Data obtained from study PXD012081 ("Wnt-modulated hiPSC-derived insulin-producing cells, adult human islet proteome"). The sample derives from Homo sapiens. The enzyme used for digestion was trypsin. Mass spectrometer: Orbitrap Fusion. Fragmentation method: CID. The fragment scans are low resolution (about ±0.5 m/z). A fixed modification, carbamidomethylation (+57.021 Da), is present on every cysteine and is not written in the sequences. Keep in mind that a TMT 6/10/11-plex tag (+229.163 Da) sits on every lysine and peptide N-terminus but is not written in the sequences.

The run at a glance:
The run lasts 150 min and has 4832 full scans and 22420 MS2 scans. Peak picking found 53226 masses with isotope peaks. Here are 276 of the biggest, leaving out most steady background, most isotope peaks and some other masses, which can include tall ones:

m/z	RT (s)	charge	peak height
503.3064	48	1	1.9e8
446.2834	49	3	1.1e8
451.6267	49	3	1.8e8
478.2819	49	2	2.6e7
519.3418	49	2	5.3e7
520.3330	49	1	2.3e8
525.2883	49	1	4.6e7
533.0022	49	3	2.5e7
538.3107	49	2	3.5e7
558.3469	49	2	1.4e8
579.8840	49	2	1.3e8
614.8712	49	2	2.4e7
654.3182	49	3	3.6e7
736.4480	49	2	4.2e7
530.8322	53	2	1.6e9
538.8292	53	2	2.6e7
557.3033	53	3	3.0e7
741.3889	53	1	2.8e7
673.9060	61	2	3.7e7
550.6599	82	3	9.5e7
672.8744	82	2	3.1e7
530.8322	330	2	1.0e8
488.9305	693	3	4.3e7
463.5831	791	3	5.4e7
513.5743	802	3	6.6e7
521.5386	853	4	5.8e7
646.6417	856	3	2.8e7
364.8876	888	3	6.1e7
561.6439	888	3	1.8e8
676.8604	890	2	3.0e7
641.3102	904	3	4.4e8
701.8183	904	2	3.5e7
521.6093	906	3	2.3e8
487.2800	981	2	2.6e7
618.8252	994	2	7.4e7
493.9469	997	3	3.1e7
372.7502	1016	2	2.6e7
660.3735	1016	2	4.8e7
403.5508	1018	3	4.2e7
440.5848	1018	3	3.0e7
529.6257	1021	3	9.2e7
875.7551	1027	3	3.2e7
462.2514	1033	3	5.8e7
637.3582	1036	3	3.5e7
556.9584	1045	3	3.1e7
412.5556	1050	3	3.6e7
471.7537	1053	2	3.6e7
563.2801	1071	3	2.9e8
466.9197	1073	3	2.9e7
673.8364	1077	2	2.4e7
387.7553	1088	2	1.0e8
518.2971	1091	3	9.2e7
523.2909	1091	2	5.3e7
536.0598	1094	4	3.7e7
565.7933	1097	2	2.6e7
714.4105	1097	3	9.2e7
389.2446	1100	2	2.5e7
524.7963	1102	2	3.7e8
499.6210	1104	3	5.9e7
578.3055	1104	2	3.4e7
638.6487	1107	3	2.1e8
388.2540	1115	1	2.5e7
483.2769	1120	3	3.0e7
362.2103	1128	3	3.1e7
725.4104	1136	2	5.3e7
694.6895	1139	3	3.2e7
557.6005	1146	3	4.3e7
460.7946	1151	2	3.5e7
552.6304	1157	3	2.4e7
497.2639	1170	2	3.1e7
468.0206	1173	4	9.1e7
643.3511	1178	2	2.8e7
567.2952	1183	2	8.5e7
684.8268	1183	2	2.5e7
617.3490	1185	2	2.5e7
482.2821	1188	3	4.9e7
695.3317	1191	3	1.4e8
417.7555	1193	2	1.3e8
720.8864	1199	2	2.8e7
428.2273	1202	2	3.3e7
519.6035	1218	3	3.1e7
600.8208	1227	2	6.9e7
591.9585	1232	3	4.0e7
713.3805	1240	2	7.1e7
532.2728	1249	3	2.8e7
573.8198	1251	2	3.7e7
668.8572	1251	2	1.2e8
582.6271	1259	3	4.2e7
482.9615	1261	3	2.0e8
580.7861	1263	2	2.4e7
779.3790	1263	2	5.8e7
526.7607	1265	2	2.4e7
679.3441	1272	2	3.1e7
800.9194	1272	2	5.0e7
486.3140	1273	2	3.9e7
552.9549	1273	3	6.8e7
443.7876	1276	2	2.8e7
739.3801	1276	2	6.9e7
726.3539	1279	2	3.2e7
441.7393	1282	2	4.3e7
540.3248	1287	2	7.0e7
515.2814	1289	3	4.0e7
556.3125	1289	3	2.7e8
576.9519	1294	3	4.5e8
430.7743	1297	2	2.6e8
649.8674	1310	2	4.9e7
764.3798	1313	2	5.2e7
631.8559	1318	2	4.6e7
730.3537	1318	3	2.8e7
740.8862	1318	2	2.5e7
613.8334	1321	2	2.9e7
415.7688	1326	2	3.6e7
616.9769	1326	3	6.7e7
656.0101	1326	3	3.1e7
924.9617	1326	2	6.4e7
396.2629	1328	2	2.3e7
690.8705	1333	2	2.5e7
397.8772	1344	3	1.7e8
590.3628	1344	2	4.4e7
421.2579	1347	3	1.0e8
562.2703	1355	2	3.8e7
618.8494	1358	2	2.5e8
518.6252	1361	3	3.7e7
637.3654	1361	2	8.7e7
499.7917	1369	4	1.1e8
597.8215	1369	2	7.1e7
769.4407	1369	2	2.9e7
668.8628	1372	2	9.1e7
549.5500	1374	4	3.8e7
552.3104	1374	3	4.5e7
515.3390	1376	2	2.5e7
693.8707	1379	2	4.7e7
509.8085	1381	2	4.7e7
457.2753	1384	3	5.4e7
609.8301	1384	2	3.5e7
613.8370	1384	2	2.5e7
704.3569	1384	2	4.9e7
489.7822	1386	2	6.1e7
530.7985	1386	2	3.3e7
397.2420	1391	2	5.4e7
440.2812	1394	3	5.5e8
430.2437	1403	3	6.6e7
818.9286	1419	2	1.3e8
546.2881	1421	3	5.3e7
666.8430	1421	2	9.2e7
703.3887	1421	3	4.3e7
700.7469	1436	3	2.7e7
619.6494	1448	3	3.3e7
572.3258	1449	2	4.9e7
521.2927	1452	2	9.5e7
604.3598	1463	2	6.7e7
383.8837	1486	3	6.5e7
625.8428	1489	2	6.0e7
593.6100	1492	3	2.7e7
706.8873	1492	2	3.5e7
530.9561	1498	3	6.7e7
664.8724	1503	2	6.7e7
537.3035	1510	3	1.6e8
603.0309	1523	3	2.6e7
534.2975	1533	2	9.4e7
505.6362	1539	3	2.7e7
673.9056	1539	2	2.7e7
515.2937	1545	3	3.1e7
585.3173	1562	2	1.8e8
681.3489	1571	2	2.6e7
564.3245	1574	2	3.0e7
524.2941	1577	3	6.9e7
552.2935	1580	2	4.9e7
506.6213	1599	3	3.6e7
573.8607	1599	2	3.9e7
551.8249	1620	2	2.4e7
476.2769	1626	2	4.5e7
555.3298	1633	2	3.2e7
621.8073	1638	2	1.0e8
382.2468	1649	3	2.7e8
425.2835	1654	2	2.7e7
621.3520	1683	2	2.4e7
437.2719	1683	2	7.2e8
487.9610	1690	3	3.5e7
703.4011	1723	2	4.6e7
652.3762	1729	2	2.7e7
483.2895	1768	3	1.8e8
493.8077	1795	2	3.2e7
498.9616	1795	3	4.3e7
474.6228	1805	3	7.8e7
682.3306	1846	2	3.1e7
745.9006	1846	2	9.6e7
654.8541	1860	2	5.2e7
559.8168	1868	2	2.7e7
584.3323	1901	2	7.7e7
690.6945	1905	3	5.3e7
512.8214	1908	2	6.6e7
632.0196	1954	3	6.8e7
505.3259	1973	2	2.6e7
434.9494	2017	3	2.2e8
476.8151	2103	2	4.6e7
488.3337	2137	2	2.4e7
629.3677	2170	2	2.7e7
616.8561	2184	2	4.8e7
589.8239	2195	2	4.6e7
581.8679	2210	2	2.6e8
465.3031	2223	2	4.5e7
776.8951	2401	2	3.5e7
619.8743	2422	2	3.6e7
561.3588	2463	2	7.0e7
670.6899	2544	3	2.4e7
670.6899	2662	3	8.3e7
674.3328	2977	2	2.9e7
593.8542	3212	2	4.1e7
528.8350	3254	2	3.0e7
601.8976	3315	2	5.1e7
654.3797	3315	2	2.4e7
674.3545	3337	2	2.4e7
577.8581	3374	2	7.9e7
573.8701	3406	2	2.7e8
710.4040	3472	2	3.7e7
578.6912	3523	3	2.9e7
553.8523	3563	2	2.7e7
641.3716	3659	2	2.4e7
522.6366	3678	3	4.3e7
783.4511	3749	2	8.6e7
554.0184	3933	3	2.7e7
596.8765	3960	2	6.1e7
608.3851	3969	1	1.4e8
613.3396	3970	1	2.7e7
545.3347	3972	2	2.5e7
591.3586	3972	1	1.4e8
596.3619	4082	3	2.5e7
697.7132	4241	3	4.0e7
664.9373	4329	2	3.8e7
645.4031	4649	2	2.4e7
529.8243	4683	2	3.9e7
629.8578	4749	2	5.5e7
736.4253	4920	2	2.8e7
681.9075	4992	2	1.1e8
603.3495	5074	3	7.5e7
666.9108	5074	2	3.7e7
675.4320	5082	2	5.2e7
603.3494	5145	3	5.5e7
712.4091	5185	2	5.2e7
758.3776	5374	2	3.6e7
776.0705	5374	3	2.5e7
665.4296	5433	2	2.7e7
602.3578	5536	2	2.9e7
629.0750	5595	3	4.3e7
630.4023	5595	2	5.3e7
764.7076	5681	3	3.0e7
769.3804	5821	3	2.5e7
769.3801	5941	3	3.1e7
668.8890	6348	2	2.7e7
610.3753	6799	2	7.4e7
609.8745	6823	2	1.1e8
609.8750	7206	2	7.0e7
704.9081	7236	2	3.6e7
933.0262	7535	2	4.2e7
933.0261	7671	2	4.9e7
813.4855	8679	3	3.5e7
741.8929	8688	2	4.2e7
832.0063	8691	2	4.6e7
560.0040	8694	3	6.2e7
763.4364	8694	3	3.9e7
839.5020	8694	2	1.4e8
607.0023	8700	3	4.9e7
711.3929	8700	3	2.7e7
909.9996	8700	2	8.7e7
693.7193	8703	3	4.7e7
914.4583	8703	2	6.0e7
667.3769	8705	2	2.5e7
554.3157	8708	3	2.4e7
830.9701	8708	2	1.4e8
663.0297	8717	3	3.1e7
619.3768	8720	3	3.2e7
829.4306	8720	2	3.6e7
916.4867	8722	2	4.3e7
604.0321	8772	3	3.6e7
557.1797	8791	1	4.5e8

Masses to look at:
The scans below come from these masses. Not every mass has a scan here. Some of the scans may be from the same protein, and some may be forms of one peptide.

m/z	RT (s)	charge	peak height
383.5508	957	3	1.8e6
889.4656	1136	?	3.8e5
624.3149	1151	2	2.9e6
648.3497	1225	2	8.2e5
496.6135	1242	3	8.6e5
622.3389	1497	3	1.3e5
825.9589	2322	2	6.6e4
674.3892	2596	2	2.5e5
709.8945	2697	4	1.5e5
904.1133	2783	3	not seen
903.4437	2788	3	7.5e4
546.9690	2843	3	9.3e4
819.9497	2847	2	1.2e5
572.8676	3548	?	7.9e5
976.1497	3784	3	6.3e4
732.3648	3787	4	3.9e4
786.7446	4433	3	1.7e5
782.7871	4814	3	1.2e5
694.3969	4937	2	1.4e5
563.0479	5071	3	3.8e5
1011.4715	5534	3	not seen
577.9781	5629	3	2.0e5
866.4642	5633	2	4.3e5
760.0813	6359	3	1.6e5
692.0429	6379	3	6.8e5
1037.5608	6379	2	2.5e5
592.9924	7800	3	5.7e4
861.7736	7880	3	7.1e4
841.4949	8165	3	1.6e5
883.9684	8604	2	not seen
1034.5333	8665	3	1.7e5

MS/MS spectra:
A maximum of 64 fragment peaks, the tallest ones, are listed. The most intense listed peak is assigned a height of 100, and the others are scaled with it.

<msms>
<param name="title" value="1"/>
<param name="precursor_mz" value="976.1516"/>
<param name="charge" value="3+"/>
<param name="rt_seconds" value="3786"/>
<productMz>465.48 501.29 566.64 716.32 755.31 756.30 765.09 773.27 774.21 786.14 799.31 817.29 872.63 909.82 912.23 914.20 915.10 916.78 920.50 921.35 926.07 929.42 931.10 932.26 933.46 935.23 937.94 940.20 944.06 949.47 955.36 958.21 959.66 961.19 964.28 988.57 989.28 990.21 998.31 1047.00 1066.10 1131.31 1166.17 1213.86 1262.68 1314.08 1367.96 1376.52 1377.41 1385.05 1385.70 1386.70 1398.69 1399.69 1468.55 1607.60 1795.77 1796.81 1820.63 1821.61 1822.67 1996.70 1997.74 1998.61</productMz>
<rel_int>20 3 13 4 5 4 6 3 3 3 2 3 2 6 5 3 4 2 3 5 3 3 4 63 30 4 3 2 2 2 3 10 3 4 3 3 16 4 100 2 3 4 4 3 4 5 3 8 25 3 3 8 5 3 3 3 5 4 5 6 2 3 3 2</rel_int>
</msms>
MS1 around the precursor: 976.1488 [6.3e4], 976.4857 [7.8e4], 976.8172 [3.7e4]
Peak annotations: 465.48 y7++, 501.29 b3, 566.64 y9++, 716.32 b5, 765.09 y13++, 817.29 b6, 872.63 y16++, 929.42 y7, 932.26 b7, 933.46 b7 iso1, 989.28 b8, 990.21 b8 iso1, 998.31 y19++, 1131.31 y9, 1262.68 b23++, 1376.52 b25++, 1398.69 b13, 1399.69 b13 iso1, 1795.77 b17, 1796.81 b17 iso1, 1997.74 b19, 1998.61 b19 iso1
Leading candidate: ASLSQTDGPPAGSPGQDSDLRQELDR
Probability: 99%
From: Serine/threonine-protein kinase MRCK gamma (CDC42BPG, Q6DT37)

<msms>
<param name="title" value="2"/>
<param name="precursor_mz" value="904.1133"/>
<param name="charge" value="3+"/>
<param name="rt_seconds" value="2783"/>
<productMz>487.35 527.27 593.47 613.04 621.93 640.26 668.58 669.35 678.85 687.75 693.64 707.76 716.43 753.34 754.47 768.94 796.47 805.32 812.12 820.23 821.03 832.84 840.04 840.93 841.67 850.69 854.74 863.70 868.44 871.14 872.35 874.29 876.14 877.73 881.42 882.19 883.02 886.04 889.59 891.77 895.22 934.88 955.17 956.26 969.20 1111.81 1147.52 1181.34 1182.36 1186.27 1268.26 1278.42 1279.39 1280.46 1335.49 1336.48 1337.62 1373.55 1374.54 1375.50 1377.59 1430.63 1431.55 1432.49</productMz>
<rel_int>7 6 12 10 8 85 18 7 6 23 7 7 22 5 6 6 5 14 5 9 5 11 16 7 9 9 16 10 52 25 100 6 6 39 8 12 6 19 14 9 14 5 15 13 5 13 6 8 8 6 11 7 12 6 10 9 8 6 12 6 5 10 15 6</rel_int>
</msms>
Peak annotations: no assignments
Leading candidate: unidentified

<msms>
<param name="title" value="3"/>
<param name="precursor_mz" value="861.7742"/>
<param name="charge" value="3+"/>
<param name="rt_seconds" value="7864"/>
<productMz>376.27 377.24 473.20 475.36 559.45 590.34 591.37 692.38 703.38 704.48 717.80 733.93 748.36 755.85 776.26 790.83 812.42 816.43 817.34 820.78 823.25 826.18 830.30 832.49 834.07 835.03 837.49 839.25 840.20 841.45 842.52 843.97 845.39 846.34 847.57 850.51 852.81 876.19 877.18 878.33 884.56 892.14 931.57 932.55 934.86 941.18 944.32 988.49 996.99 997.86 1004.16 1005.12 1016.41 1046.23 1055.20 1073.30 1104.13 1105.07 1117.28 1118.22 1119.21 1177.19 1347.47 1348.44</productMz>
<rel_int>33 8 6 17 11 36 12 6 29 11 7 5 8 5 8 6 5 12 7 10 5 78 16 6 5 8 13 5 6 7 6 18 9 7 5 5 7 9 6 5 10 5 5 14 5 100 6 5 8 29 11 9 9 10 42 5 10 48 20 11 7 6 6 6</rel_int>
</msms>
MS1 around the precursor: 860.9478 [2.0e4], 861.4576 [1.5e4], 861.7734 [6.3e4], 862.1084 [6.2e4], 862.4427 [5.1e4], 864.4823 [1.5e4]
Peak annotations: 376.27 y1, 377.24 y1 iso1, 473.20 b2, 475.36 y2, 559.45 b7++, 590.34 y3, 591.37 y3 iso1, 703.38 y4, 704.48 y4 iso1, 733.93 y10++, 748.36 b4, 755.85 b10++, 816.43 y5, 817.34 y5 iso1, 820.78 b11++, 845.39 y12-H2O++, 876.19 b5, 877.18 b5 iso1, 884.56 b12++, 941.18 b13++, 988.49 b14-H2O++, 997.86 b14++, 1004.16 b6, 1055.20 b15++, 1117.28 b7, 1118.22 b7 iso1, 1347.47 b9, 1348.44 b9 iso1
Leading candidate: DQM[Oxidation]QQQLN[Deamidated]DYEQLLDVK
Probability: 90%
From: Lamin-B1 (LMNB1, P20700)

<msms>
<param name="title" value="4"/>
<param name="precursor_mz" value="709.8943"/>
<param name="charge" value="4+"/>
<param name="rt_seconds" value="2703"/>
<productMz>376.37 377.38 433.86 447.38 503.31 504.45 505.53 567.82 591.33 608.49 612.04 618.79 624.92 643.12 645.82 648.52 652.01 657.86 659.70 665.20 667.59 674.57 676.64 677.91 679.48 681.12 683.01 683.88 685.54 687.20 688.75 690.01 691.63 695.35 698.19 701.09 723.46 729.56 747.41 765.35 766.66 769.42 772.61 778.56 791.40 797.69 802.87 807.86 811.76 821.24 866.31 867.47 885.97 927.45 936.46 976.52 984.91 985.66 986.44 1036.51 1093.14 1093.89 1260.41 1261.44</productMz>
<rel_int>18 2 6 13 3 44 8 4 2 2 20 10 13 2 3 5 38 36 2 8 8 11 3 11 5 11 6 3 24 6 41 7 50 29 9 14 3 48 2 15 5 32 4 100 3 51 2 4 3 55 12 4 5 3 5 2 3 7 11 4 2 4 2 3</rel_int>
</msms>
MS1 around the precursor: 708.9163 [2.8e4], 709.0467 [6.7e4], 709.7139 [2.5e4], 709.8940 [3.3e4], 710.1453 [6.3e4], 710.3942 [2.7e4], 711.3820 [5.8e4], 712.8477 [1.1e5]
Peak annotations: 376.37 y1, 377.38 y1 iso1, 447.38 y2, 504.45 y3, 505.53 y3 iso1, 612.04 b7++, 624.92 b14+++, 657.86 b15+++, 681.12 b4 or y17-H2O+++, 691.63 b16+++, 729.56 b18+++, 765.35 y6, 778.56 b5 or b19+++, 797.69 b20+++, 821.24 b21+++ or b12++, 866.31 y7, 867.47 y7 iso1, 986.44 b15++ or y16++, 1093.89 b18++
Leading candidate: GQHEPSKPPPAGETVTGGFGAK
Probability: 99%
From: Coiled-coil domain-containing protein 86 (CCDC86, Q9H6F5)

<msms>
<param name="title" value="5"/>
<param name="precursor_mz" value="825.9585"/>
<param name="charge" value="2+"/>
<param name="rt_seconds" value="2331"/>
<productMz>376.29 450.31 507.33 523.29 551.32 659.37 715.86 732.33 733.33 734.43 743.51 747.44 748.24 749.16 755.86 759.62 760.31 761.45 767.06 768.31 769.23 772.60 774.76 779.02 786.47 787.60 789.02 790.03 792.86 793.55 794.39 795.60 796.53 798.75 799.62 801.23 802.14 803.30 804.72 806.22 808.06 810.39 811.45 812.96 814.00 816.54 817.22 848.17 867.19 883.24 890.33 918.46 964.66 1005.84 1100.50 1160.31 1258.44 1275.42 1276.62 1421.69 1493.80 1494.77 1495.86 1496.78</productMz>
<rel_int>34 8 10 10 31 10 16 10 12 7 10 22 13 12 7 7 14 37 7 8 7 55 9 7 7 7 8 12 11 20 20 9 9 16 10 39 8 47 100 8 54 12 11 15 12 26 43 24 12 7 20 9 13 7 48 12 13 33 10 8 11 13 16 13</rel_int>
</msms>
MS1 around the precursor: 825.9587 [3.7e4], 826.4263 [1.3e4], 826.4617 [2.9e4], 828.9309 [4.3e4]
Peak annotations: 376.29 y1, 450.31 b2, 523.29 a3, 551.32 b3, 733.33 a5, 761.45 b5, 786.47 y5-NH3, 803.30 y5, 817.22 prec-H2O++, 848.17 b6, 890.33 y6, 1100.50 y8, 1160.31 b9, 1258.44 y10 or b10-NH3, 1275.42 b10, 1276.62 b10 iso1
Leading candidate: YGTPISPQSDK
Probability: 99%
From: Lecithin retinol acyltransferase (LRAT, O95237)

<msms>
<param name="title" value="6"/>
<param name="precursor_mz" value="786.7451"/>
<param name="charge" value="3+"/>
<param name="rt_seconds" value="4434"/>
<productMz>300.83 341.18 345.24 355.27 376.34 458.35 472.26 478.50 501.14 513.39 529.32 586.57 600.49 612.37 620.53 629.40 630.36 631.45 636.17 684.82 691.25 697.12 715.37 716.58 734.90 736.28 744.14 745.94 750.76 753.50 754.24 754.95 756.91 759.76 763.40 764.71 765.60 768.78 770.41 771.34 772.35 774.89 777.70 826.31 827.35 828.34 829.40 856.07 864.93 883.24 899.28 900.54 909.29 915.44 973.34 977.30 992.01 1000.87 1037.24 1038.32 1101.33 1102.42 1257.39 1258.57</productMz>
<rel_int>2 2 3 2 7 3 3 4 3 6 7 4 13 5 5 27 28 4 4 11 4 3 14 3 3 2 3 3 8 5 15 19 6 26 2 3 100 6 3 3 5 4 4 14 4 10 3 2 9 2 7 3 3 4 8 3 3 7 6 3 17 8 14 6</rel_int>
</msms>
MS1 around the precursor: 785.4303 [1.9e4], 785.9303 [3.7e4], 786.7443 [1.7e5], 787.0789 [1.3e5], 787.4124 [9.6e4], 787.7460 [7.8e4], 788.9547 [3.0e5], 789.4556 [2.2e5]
Peak annotations: 345.24 b1, 376.34 y1, 458.35 b2, 513.39 y2, 529.32 b3, 600.49 y3, 612.37 b4-H2O, 629.40 y9++, 630.36 b4, 631.45 b4 iso1, 684.82 y10-NH3++ or y10-H2O++, 715.37 y4, 765.60 b12++, 826.31 b6, 827.35 b6 iso1, 828.34 y5, 829.40 y5 iso1, 864.93 y13++, 915.44 y14++, 992.01 b16++, 1101.33 b8, 1102.42 b8 iso1, 1257.39 y9, 1258.57 y9 iso1
Leading candidate: DLATPVM[Oxidation]QPCTALDSHK
Probability: 99%
From: Gamma-taxilin (TXLNG, Q9NUQ3)

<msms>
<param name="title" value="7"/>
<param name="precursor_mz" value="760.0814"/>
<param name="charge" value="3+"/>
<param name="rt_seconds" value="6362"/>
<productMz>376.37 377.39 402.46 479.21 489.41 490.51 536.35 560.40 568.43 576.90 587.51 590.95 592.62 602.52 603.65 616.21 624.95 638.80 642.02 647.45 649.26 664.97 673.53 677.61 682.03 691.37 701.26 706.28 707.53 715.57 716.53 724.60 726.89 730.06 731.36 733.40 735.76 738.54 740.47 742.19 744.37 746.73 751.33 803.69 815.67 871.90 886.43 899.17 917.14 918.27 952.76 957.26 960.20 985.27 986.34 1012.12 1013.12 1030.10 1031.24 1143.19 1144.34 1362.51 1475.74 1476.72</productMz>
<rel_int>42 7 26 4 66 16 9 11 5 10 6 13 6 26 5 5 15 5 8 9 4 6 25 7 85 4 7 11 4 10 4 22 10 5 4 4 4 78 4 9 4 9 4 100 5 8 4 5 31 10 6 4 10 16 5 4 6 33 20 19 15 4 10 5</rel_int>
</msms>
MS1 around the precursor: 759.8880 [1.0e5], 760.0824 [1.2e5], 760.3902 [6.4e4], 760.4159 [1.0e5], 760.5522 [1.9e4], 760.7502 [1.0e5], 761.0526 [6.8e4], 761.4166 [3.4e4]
Peak annotations: 376.37 y1, 377.39 y1 iso1, 402.46 y5++, 536.35 y2, 560.40 b7++, 568.43 b3-NH3, 624.95 b8++, 649.26 y3, 682.03 b9++, 706.28 y4, 738.54 b10++, 803.69 y5, 871.90 b13++, 1362.51 b9, 1475.74 b10, 1476.72 b10 iso1
Leading candidate: RQAEEIYENIPGLCK
Probability: 99%
From: Ran-binding protein 6 (RANBP6, O60518)

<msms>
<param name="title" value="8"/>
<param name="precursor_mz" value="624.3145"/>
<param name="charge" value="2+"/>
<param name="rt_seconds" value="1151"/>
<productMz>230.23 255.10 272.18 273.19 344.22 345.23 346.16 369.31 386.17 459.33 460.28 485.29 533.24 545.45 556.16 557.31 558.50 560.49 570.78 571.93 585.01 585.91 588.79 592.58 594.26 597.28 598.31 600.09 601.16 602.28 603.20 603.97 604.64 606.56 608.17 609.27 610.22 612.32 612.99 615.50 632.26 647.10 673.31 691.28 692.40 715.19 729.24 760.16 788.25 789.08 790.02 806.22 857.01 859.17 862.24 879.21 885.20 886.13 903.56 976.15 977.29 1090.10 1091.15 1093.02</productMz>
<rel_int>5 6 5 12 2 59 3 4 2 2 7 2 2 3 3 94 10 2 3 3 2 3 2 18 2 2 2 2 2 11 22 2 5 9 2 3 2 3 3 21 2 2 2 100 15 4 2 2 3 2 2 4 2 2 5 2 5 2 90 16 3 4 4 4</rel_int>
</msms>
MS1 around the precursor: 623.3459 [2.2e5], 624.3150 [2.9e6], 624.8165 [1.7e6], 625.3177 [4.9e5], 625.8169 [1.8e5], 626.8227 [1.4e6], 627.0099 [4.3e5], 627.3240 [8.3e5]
Peak annotations: 255.10 y2-NH3, 272.18 y2, 345.23 b1, 533.24 y4, 557.31 b3, 558.50 b3 iso1, 615.50 prec-H2O++, 673.31 y6-H2O, 691.28 y6, 692.40 y6 iso1, 715.19 b5, 788.25 y7-H2O, 789.08 y7-H2O iso1, 806.22 y7, 862.24 b6, 903.56 y8, 976.15 b7, 977.29 b7 iso1
Leading candidate: DPN[Deamidated]GTFNPR
Probability: 99%
From: 1-phosphatidylinositol 4,5-bisphosphate phosphodiesterase delta-1 (PLCD1, P51178)

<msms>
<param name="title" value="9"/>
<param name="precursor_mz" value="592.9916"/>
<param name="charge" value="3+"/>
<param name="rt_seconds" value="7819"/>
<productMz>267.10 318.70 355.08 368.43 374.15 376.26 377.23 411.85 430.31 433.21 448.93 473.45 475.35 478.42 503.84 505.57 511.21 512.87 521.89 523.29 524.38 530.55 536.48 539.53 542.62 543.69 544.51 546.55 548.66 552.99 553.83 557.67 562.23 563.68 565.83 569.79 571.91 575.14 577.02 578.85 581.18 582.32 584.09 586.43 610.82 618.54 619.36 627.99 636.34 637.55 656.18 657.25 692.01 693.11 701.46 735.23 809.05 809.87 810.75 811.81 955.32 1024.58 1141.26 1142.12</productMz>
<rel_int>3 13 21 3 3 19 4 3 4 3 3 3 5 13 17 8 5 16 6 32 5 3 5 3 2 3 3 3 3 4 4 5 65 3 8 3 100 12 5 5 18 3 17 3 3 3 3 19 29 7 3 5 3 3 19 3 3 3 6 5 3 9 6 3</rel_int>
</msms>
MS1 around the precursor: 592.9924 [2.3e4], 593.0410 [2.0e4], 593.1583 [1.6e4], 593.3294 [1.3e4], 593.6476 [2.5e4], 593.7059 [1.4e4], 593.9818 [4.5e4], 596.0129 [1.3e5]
Peak annotations: 318.70 y3++, 376.26 y1, 411.85 y5++, 478.42 b6++, 512.87 b7-H2O++, 523.29 y2, 562.23 b8-H2O++, 569.79 y8++, 627.99 b9++, 636.34 y3, 955.32 b6, 1024.58 b7-H2O
Leading candidate: FFDTNTSVLM[Oxidation]K
Probability: 99%
From: Cytoskeleton-associated protein 5 (CKAP5, Q14008)

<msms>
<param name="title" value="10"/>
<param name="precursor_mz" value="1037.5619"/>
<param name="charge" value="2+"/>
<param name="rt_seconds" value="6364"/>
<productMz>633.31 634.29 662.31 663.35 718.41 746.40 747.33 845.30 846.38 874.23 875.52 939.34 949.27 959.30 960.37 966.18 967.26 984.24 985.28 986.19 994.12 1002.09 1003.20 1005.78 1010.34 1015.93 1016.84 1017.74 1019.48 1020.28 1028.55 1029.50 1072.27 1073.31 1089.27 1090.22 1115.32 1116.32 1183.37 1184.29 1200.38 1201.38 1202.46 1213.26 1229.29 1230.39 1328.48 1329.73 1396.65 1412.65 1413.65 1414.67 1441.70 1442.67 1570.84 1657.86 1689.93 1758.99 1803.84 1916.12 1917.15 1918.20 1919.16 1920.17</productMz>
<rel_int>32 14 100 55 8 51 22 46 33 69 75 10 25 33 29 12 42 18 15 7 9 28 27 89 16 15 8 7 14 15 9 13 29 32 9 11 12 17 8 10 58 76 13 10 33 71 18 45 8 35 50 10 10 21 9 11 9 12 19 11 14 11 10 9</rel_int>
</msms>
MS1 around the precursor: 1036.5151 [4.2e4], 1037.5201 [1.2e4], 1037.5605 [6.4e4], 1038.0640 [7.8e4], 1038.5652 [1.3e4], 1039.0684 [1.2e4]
Peak annotations: 633.31 b4, 634.29 b4 iso1, 662.31 y5, 663.35 y5 iso1, 718.41 a5, 746.40 b5, 747.33 b5 iso1, 845.30 b6, 874.23 y7, 959.30 b7, 984.24 y8-H2O, 1002.09 y8, 1028.55 prec-H2O++, 1072.27 b8, 1115.32 y9, 1183.37 b9-NH3, 1200.38 b9, 1229.29 y10, 1328.48 y11, 1412.65 b11, 1441.70 y12
Leading candidate: STSQLVNLQPDYINPR
Probability: 90%
From: Constitutive coactivator of peroxisome proliferator-activated receptor gamma (FAM120B, Q96EK7)

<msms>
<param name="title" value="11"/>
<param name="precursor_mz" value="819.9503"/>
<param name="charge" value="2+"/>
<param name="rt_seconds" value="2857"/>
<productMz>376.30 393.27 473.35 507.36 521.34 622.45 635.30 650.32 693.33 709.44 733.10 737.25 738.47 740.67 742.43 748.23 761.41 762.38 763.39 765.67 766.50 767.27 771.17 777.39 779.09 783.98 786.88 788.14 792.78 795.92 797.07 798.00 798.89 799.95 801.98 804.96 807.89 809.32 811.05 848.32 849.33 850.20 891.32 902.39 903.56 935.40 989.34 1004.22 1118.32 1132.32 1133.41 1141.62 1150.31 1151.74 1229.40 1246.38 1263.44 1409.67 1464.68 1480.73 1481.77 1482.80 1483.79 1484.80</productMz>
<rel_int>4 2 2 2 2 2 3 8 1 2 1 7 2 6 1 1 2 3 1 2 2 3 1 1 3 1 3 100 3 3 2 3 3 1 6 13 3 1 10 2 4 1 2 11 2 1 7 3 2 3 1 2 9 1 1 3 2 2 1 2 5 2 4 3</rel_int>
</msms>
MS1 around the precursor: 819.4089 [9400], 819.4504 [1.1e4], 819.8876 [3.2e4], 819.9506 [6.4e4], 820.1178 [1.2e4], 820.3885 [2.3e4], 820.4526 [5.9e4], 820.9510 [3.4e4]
Peak annotations: 376.30 y1, 393.27 b1, 507.36 y2, 521.34 b2, 635.30 y3, 650.32 b3, 737.25 b4, 811.05 prec-H2O++, 902.39 y6, 903.56 y6 iso1, 989.34 y7, 1118.32 y8, 1132.32 b8, 1133.41 b8 iso1, 1263.44 b9
Leading candidate: YQESPGIQMK
Probability: 99%
From: Probable ATP-dependent RNA helicase DDX20 (DDX20, Q9UHI6)

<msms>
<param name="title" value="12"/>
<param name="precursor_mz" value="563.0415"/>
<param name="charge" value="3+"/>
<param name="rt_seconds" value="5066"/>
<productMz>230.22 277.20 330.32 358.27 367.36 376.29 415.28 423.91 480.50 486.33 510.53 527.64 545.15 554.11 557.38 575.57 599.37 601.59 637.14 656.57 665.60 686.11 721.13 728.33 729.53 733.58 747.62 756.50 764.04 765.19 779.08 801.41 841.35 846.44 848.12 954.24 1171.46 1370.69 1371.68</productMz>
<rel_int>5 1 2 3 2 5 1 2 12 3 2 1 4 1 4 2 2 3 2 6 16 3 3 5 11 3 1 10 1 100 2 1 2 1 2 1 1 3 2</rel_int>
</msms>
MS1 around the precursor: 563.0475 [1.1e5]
Peak annotations: 367.36 y2++, 376.29 y1, 415.28 b2, 423.91 y3++, 480.50 y4++, 486.33 b3, 545.15 y5++, 557.38 prec-H2O+++, 599.37 b4, 601.59 y6++, 665.60 y8++, 728.33 b5, 733.58 y2
Leading candidate: QGALELIKK
Probability: 99%
From: Complement C3 (C3, P01024)

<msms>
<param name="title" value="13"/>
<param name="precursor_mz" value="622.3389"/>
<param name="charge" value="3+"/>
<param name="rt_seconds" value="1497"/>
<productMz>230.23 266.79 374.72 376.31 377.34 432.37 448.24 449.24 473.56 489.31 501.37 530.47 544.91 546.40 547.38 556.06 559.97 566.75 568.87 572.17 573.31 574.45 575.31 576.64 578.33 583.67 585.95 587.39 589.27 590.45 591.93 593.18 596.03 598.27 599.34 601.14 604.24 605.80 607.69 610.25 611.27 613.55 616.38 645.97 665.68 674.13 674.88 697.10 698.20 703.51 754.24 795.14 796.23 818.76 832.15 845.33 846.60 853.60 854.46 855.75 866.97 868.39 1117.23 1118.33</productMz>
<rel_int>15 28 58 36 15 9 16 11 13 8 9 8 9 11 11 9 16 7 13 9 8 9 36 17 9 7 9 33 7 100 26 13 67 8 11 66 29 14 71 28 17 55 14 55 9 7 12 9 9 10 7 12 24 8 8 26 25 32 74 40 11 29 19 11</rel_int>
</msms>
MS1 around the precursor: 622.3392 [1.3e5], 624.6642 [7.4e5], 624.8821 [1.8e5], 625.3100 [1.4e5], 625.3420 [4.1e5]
Peak annotations: 266.79 y2++, 374.72 y4++, 432.37 y5++ or a2, 575.31 b3, 596.03 y8++, 616.38 prec-H2O+++, 645.97 y9++, 674.13 b4, 703.51 y10++
Leading candidate: TEDVNTLDSEKR
Probability: 90%
From: Serine/threonine-protein phosphatase 6 regulatory ankyrin repeat subunit B (ANKRD44, Q8N8A2)

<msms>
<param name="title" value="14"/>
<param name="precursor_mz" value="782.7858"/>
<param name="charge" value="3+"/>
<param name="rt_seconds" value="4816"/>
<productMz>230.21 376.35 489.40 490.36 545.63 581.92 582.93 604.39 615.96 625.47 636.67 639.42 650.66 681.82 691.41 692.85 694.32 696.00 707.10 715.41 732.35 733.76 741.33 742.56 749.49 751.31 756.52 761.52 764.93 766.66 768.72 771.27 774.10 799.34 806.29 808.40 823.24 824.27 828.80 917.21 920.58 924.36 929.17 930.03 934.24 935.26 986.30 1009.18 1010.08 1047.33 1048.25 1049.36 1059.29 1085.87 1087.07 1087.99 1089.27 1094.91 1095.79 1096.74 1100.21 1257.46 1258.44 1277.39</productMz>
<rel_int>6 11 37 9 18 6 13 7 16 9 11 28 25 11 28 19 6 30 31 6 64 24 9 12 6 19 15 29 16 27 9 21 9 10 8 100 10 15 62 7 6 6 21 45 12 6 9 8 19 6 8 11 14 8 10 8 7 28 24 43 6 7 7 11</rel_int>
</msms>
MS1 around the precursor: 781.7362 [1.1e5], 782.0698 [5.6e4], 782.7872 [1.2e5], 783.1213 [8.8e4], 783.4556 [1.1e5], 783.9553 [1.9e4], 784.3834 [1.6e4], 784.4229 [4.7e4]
Peak annotations: 376.35 y1, 489.40 y2, 490.36 y2 iso1, 545.63 b6++, 604.39 y3, 650.66 b8++, 691.41 y4, 707.10 b9++, 715.41 b5-NH3, 732.35 b5, 771.27 b10++, 806.29 y5, 808.40 y10++, 828.80 b11++, 920.58 b13-H2O++, 986.30 b14++
Leading candidate: VSNSDKPLIQDSDLK
Probability: 99%
From: Little elongation complex subunit 2 (ICE2, Q659A1)

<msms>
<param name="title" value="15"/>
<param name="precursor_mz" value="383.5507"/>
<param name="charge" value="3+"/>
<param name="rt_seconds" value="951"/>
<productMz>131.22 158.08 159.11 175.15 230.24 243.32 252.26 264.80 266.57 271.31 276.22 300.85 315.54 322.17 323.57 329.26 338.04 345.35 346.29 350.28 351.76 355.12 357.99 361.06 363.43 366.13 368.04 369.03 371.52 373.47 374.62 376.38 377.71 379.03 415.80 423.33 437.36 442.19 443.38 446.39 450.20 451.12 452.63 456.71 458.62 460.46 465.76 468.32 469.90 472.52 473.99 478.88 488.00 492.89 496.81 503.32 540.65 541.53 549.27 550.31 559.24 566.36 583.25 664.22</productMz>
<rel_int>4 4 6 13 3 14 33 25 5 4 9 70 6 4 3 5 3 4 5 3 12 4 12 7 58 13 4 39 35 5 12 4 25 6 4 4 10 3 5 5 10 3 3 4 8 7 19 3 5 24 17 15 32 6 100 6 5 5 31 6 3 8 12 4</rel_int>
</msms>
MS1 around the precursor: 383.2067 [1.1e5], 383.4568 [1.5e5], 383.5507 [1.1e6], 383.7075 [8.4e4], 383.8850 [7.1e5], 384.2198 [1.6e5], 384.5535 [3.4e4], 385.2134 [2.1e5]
Peak annotations: 159.11 immonium W, 175.15 y1, 243.32 b2++, 276.22 y2, 300.85 b3++, 329.26 b1, 363.43 y3, 377.71 prec-H2O+++, 437.36 b5++, 478.88 b6-H2O++, 488.00 b6++, 549.27 y4, 550.31 y4 iso1, 664.22 y5
Leading candidate: VRDWSTR
Probability: 99%
From: Scaffold protein ILK (ILK, Q13418)

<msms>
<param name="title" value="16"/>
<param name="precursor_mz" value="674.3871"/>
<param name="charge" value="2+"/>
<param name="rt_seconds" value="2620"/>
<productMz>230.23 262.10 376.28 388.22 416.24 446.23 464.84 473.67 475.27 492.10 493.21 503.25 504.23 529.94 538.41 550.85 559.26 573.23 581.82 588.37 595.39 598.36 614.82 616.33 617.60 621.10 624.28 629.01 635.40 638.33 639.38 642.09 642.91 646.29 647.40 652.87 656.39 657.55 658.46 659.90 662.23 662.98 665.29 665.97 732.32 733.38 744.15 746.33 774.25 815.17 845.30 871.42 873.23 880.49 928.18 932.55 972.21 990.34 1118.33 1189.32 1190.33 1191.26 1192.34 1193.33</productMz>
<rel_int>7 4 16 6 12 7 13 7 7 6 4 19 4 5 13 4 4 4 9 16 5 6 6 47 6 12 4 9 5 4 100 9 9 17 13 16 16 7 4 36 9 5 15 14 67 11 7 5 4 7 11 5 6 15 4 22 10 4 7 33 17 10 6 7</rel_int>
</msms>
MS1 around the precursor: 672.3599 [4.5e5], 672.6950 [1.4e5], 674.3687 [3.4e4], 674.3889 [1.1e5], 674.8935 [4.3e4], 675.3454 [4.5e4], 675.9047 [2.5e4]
Peak annotations: 376.28 y1, 388.22 a2, 416.24 b2, 503.25 b3, 504.23 b3 iso1, 588.37 a4, 598.36 b4-H2O, 616.33 b4, 635.40 y3, 665.29 prec-H2O++, 732.32 y4, 733.38 y4 iso1, 932.55 y6
Leading candidate: GESLPCVK
Probability: 99%
From: Integrin alpha-1 (ITGA1, P56199)

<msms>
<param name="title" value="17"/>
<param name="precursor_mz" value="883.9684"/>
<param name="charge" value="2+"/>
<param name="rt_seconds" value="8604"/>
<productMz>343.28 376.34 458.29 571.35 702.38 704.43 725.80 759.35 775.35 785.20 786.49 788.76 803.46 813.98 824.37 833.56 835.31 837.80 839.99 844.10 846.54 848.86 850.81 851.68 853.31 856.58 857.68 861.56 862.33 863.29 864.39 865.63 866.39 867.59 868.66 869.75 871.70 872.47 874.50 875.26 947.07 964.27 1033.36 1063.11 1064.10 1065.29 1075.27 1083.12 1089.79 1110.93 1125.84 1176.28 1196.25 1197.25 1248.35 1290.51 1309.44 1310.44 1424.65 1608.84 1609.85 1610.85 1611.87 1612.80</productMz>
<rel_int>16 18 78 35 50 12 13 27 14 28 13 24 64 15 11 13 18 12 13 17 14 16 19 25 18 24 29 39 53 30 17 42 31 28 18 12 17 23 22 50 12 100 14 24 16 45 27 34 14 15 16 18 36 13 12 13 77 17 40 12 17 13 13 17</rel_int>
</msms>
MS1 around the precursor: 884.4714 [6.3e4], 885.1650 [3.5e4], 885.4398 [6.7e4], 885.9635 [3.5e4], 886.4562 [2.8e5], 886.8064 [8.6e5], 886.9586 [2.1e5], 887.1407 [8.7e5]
Peak annotations: 343.28 b1, 376.34 y3, 458.29 b2, 571.35 b3, 702.38 b4, 704.43 y6, 775.35 a5, 803.46 b5, 875.26 prec-H2O++, 964.27 y8, 1065.29 y9, 1196.25 y10, 1197.25 y10 iso1, 1290.51 b9, 1309.44 y11, 1310.44 y11 iso1, 1424.65 y12
Leading candidate: LDLMTPYLNTSNR
Probability: 99%
From: Protein arginine N-methyltransferase 9 (PRMT9, Q6P2P2)

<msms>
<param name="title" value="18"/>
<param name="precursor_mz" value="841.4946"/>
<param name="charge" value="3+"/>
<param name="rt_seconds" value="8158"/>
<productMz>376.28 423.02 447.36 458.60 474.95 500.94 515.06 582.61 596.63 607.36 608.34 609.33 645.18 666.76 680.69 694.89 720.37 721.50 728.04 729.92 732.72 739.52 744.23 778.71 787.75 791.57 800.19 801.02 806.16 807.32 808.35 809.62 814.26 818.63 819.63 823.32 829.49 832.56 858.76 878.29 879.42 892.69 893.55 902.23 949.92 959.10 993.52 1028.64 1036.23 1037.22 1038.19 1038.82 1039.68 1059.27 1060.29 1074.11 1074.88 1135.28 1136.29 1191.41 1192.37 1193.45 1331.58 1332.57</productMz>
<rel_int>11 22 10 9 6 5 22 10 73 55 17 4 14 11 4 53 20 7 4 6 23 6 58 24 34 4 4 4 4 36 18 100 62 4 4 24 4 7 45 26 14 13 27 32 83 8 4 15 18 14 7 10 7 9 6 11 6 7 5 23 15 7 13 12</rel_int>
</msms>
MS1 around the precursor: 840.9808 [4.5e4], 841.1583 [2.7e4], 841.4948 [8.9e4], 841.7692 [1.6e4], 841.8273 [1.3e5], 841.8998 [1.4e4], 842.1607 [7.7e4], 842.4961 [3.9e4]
Peak annotations: 376.28 y1, 423.02 b4++, 447.36 y2, 458.60 b5++, 515.06 b6++, 596.63 b7++, 607.36 y3, 608.34 y3 iso1, 645.18 b8++, 666.76 y11++, 694.89 b9++, 720.37 y4, 721.50 y4 iso1, 744.23 b10++, 787.75 b11++, 807.32 y5, 808.35 y5 iso1, 823.32 b12++, 858.76 b13++, 878.29 y6, 879.42 y6 iso1, 902.23 b14++, 1028.64 b6, 1038.82 b16++, 1074.11 b17++, 1191.41 b7, 1192.37 b7 iso1, 1331.58 y11, 1332.57 y11 iso1
Leading candidate: AKADALYPVVSAASICAK
Probability: 99%
From: Ribonuclease H2 subunit A (RNASEH2A, O75792)

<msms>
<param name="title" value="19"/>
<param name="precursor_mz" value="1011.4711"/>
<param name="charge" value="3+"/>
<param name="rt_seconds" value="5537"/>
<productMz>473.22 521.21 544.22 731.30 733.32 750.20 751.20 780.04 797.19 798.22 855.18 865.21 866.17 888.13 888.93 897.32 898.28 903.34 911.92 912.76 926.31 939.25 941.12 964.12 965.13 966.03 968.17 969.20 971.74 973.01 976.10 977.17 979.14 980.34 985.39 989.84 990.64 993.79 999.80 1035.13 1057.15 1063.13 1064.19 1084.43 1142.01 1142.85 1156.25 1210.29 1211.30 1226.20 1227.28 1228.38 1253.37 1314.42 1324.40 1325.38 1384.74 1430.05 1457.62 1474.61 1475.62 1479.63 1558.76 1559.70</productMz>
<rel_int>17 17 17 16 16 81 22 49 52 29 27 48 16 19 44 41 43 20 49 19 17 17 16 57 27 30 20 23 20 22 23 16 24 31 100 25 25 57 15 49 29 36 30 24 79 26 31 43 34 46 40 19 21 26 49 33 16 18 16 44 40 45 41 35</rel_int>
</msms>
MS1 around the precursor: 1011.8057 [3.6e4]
Peak annotations: 521.21 y4 or b2, 731.30 y12++, 750.20 y6, 751.20 y6 iso1, 780.04 y13++, 855.18 b13++, 865.21 y7, 866.17 y7 iso1, 897.32 b6, 911.92 b14++, 939.25 y16++, 964.12 y8, 965.13 y8 iso1, 985.39 b15++, 1035.13 b16++, 1057.15 b7, 1063.13 y9, 1064.19 y9 iso1, 1084.43 b17++, 1142.01 b18++, 1156.25 b8, 1210.29 y10, 1211.30 y10 iso1, 1314.42 b10, 1324.40 y11, 1325.38 y11 iso1, 1430.05 b23++, 1474.61 b11, 1475.62 b11 iso1, 1558.76 y13, 1559.70 y13 iso1
Leading candidate: YQYGGVCVASCPHNFVVDQTSCVR
Probability: 99%
From: Receptor tyrosine-protein kinase erbB-3 (ERBB3, P21860)

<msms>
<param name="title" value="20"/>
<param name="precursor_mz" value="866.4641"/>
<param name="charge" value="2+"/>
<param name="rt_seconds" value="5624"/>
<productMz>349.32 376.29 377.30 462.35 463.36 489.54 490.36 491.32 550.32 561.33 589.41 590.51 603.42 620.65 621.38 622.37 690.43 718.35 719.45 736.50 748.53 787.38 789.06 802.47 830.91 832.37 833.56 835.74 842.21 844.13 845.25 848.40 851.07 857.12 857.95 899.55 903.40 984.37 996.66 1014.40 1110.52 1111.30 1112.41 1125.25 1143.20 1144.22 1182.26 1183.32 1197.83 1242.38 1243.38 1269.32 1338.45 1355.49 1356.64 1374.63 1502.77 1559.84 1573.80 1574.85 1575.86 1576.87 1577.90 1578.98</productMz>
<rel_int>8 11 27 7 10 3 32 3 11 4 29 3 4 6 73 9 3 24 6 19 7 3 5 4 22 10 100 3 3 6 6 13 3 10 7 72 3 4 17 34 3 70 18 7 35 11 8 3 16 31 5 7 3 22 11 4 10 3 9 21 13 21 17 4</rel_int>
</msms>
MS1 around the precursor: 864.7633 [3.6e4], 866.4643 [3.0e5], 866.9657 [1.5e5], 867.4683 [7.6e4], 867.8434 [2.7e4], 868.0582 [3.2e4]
Peak annotations: 349.32 a1, 376.29 y1, 377.30 b1, 462.35 a2, 463.36 y2, 490.36 b2, 491.32 b2 iso1, 550.32 y3, 561.33 a3, 589.41 b3, 590.51 b3 iso1, 603.42 y4-H2O, 621.38 y4, 622.37 y4 iso1, 690.43 a4, 718.35 b4, 736.50 y5, 833.56 b5, 899.55 y6, 996.66 b6, 1014.40 y7, 1111.30 b7, 1112.41 b7 iso1, 1143.20 y8, 1144.22 y8 iso1, 1242.38 y9, 1243.38 y9 iso1, 1355.49 y10
Leading candidate: FLVEDYDASSK
Probability: 99%
From: 1-phosphatidylinositol 4,5-bisphosphate phosphodiesterase delta-1 (PLCD1, P51178)

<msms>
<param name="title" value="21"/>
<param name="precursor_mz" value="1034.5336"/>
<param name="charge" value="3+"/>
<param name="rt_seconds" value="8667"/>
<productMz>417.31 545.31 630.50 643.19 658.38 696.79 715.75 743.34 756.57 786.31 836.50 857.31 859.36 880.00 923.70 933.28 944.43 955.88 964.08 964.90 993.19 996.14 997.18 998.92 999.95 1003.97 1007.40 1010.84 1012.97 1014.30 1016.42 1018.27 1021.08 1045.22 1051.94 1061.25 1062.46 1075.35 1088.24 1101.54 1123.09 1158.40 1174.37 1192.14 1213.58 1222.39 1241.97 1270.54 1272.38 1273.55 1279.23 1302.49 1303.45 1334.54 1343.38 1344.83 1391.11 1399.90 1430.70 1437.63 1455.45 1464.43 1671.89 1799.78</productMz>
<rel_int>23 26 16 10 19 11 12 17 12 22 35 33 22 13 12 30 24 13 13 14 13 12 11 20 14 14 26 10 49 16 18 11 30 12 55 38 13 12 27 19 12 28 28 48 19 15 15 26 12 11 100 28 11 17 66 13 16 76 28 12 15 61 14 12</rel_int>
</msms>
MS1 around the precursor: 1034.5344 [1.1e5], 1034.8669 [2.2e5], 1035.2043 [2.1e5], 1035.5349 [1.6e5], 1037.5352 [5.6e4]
Peak annotations: 417.31 y3 or a3, 545.31 y4, 658.38 y5, 715.75 b14++ or y11++, 743.34 b6, 786.31 y6, 836.50 y13++ or b16++, 857.31 b7, 880.00 y14++, 933.28 y7, 944.43 b8, 964.90 b18++, 1007.40 y17++, 1014.30 b9-NH3, 1021.08 b19++, 1061.25 y8, 1088.24 b10, 1123.09 y20++, 1158.40 b21++, 1174.37 y9, 1213.58 b22-H2O++, 1222.39 b22++, 1272.38 b12, 1273.55 b12 iso1, 1279.23 b23++, 1302.49 y10, 1303.45 y10 iso1, 1343.38 b13 or b24++, 1399.90 b25++, 1430.70 y11 or b14, 1464.43 b26++, 1671.89 y13 or b16, 1799.78 b17
Leading candidate: SAGGQLNSSGPSASQLQQLQM[Oxidation]QLQLER
Probability: 99%
From: E3 ubiquitin-protein ligase KCMF1 (KCMF1, Q9P0J7)

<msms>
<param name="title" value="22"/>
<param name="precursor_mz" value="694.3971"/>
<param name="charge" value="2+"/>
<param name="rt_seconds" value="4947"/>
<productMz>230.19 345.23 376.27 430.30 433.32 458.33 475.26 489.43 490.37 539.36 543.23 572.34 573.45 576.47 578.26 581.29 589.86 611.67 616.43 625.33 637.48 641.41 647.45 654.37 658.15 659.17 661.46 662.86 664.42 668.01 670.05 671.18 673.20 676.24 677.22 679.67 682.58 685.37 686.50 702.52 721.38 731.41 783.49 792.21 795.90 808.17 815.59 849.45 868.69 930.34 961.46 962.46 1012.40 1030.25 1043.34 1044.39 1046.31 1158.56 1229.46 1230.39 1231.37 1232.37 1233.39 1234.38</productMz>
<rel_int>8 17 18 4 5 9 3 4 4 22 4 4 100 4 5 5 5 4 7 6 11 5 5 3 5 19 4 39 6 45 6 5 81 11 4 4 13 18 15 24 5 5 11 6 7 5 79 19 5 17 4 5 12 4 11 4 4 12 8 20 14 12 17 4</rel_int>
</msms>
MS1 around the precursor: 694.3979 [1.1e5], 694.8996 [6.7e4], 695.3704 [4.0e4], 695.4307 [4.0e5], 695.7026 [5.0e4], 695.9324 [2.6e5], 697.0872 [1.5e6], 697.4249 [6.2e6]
Peak annotations: 345.23 b1, 376.27 y1, 430.30 a2, 458.33 b2, 539.36 y2, 573.45 b3, 702.52 y3, 815.59 y4, 849.45 b5, 930.34 y5, 1012.40 b6
Leading candidate: DLDIYYK
Probability: 99%
From: DNA repair protein RAD50 (RAD50, Q92878)

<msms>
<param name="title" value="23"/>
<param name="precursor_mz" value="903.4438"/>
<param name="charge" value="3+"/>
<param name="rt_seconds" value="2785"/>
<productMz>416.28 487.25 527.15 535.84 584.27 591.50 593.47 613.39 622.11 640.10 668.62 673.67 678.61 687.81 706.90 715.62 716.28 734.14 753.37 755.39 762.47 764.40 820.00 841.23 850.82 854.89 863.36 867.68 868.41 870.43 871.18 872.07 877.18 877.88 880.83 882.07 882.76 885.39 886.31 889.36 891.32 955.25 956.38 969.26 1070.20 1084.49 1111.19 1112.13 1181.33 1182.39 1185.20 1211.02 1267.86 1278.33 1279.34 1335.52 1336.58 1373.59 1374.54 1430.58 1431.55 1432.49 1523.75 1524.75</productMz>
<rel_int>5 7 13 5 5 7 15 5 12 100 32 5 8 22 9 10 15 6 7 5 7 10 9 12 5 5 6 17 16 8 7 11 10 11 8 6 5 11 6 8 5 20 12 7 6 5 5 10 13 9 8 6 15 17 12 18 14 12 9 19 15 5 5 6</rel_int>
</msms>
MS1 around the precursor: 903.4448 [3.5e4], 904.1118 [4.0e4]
Peak annotations: 487.25 y4, 535.84 b8++, 593.47 b9++, 622.11 b10++, 640.10 y12++, 668.62 y13++, 706.90 b12-H2O++, 716.28 b12++, 762.47 y15++, 764.40 b13++, 820.00 y16++, 841.23 y7, 868.41 b15-H2O++, 870.43 y17++, 877.88 b15++, 955.25 y9, 956.38 y9 iso1, 1070.20 b8, 1084.49 y10, 1111.19 b20++, 1181.33 y11, 1182.39 y11 iso1, 1211.02 b22++, 1267.86 b23++, 1278.33 y12, 1279.34 y12 iso1, 1335.52 y13, 1336.58 y13 iso1, 1373.59 b11, 1374.54 b11 iso1, 1430.58 b12, 1431.55 b12 iso1
Leading candidate: TIHTASETN[Deamidated]GMGPPEGGPQEAQLR
Probability: 98%
From: Serine/threonine-protein kinase MRCK gamma (CDC42BPG, Q6DT37)

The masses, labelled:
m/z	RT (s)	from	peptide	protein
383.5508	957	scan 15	VRDWSTR	ILK
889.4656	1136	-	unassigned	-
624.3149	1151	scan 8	DPN[Deamidated]GTFNPR	PLCD1
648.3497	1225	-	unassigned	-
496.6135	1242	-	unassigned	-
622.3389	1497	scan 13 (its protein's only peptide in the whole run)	TEDVNTLDSEKR	ANKRD44 (rests on one peptide)
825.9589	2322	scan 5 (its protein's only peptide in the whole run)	YGTPISPQSDK	LRAT (rests on one peptide)
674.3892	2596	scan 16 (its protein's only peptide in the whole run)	GESLPCVK	ITGA1 (rests on one peptide)
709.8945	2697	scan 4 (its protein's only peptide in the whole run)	GQHEPSKPPPAGETVTGGFGAK	CCDC86 (rests on one peptide)
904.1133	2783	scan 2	unassigned	-
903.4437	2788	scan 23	TIHTASETN[Deamidated]GMGPPEGGPQEAQLR	CDC42BPG
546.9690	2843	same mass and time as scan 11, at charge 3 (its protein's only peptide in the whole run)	YQESPGIQMK	DDX20 (rests on one peptide)
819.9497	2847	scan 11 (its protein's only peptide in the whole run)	YQESPGIQMK	DDX20 (rests on one peptide)
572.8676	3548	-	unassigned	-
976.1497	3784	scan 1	ASLSQTDGPPAGSPGQDSDLRQELDR	CDC42BPG
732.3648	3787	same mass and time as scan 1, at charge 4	ASLSQTDGPPAGSPGQDSDLRQELDR	CDC42BPG
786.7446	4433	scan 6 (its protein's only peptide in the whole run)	DLATPVM[Oxidation]QPCTALDSHK	TXLNG (rests on one peptide)
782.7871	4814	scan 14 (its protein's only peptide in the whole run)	VSNSDKPLIQDSDLK	ICE2 (rests on one peptide)
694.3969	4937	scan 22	DLDIYYK	RAD50
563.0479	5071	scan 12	QGALELIKK	C3
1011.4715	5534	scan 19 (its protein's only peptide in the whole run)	YQYGGVCVASCPHNFVVDQTSCVR	ERBB3 (rests on one peptide)
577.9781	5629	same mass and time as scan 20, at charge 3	FLVEDYDASSK	PLCD1
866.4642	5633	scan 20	FLVEDYDASSK	PLCD1
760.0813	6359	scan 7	RQAEEIYENIPGLCK	RANBP6
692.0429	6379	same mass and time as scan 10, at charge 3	STSQLVNLQPDYINPR	FAM120B
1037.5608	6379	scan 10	STSQLVNLQPDYINPR	FAM120B
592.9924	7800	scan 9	FFDTNTSVLM[Oxidation]K	CKAP5
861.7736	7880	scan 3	DQM[Oxidation]QQQLN[Deamidated]DYEQLLDVK	LMNB1
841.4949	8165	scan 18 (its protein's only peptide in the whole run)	AKADALYPVVSAASICAK	RNASEH2A (rests on one peptide)
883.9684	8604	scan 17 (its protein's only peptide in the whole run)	LDLMTPYLNTSNR	PRMT9 (rests on one peptide)
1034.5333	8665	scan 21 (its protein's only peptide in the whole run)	SAGGQLNSSGPSASQLQQLQM[Oxidation]QLQLER	KCMF1 (rests on one peptide)

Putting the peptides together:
- Scans 1 and 23: 2 peptides of Serine/threonine-protein kinase MRCK gamma (CDC42BPG, Q6DT37). These scans cover residues 468-493 and 587-610 of its 1551 residues.
- Scans 8 and 20: 2 peptides of 1-phosphatidylinositol 4,5-bisphosphate phosphodiesterase delta-1 (PLCD1, P51178). These scans cover residues 610-618 and 702-712 of its 756 residues.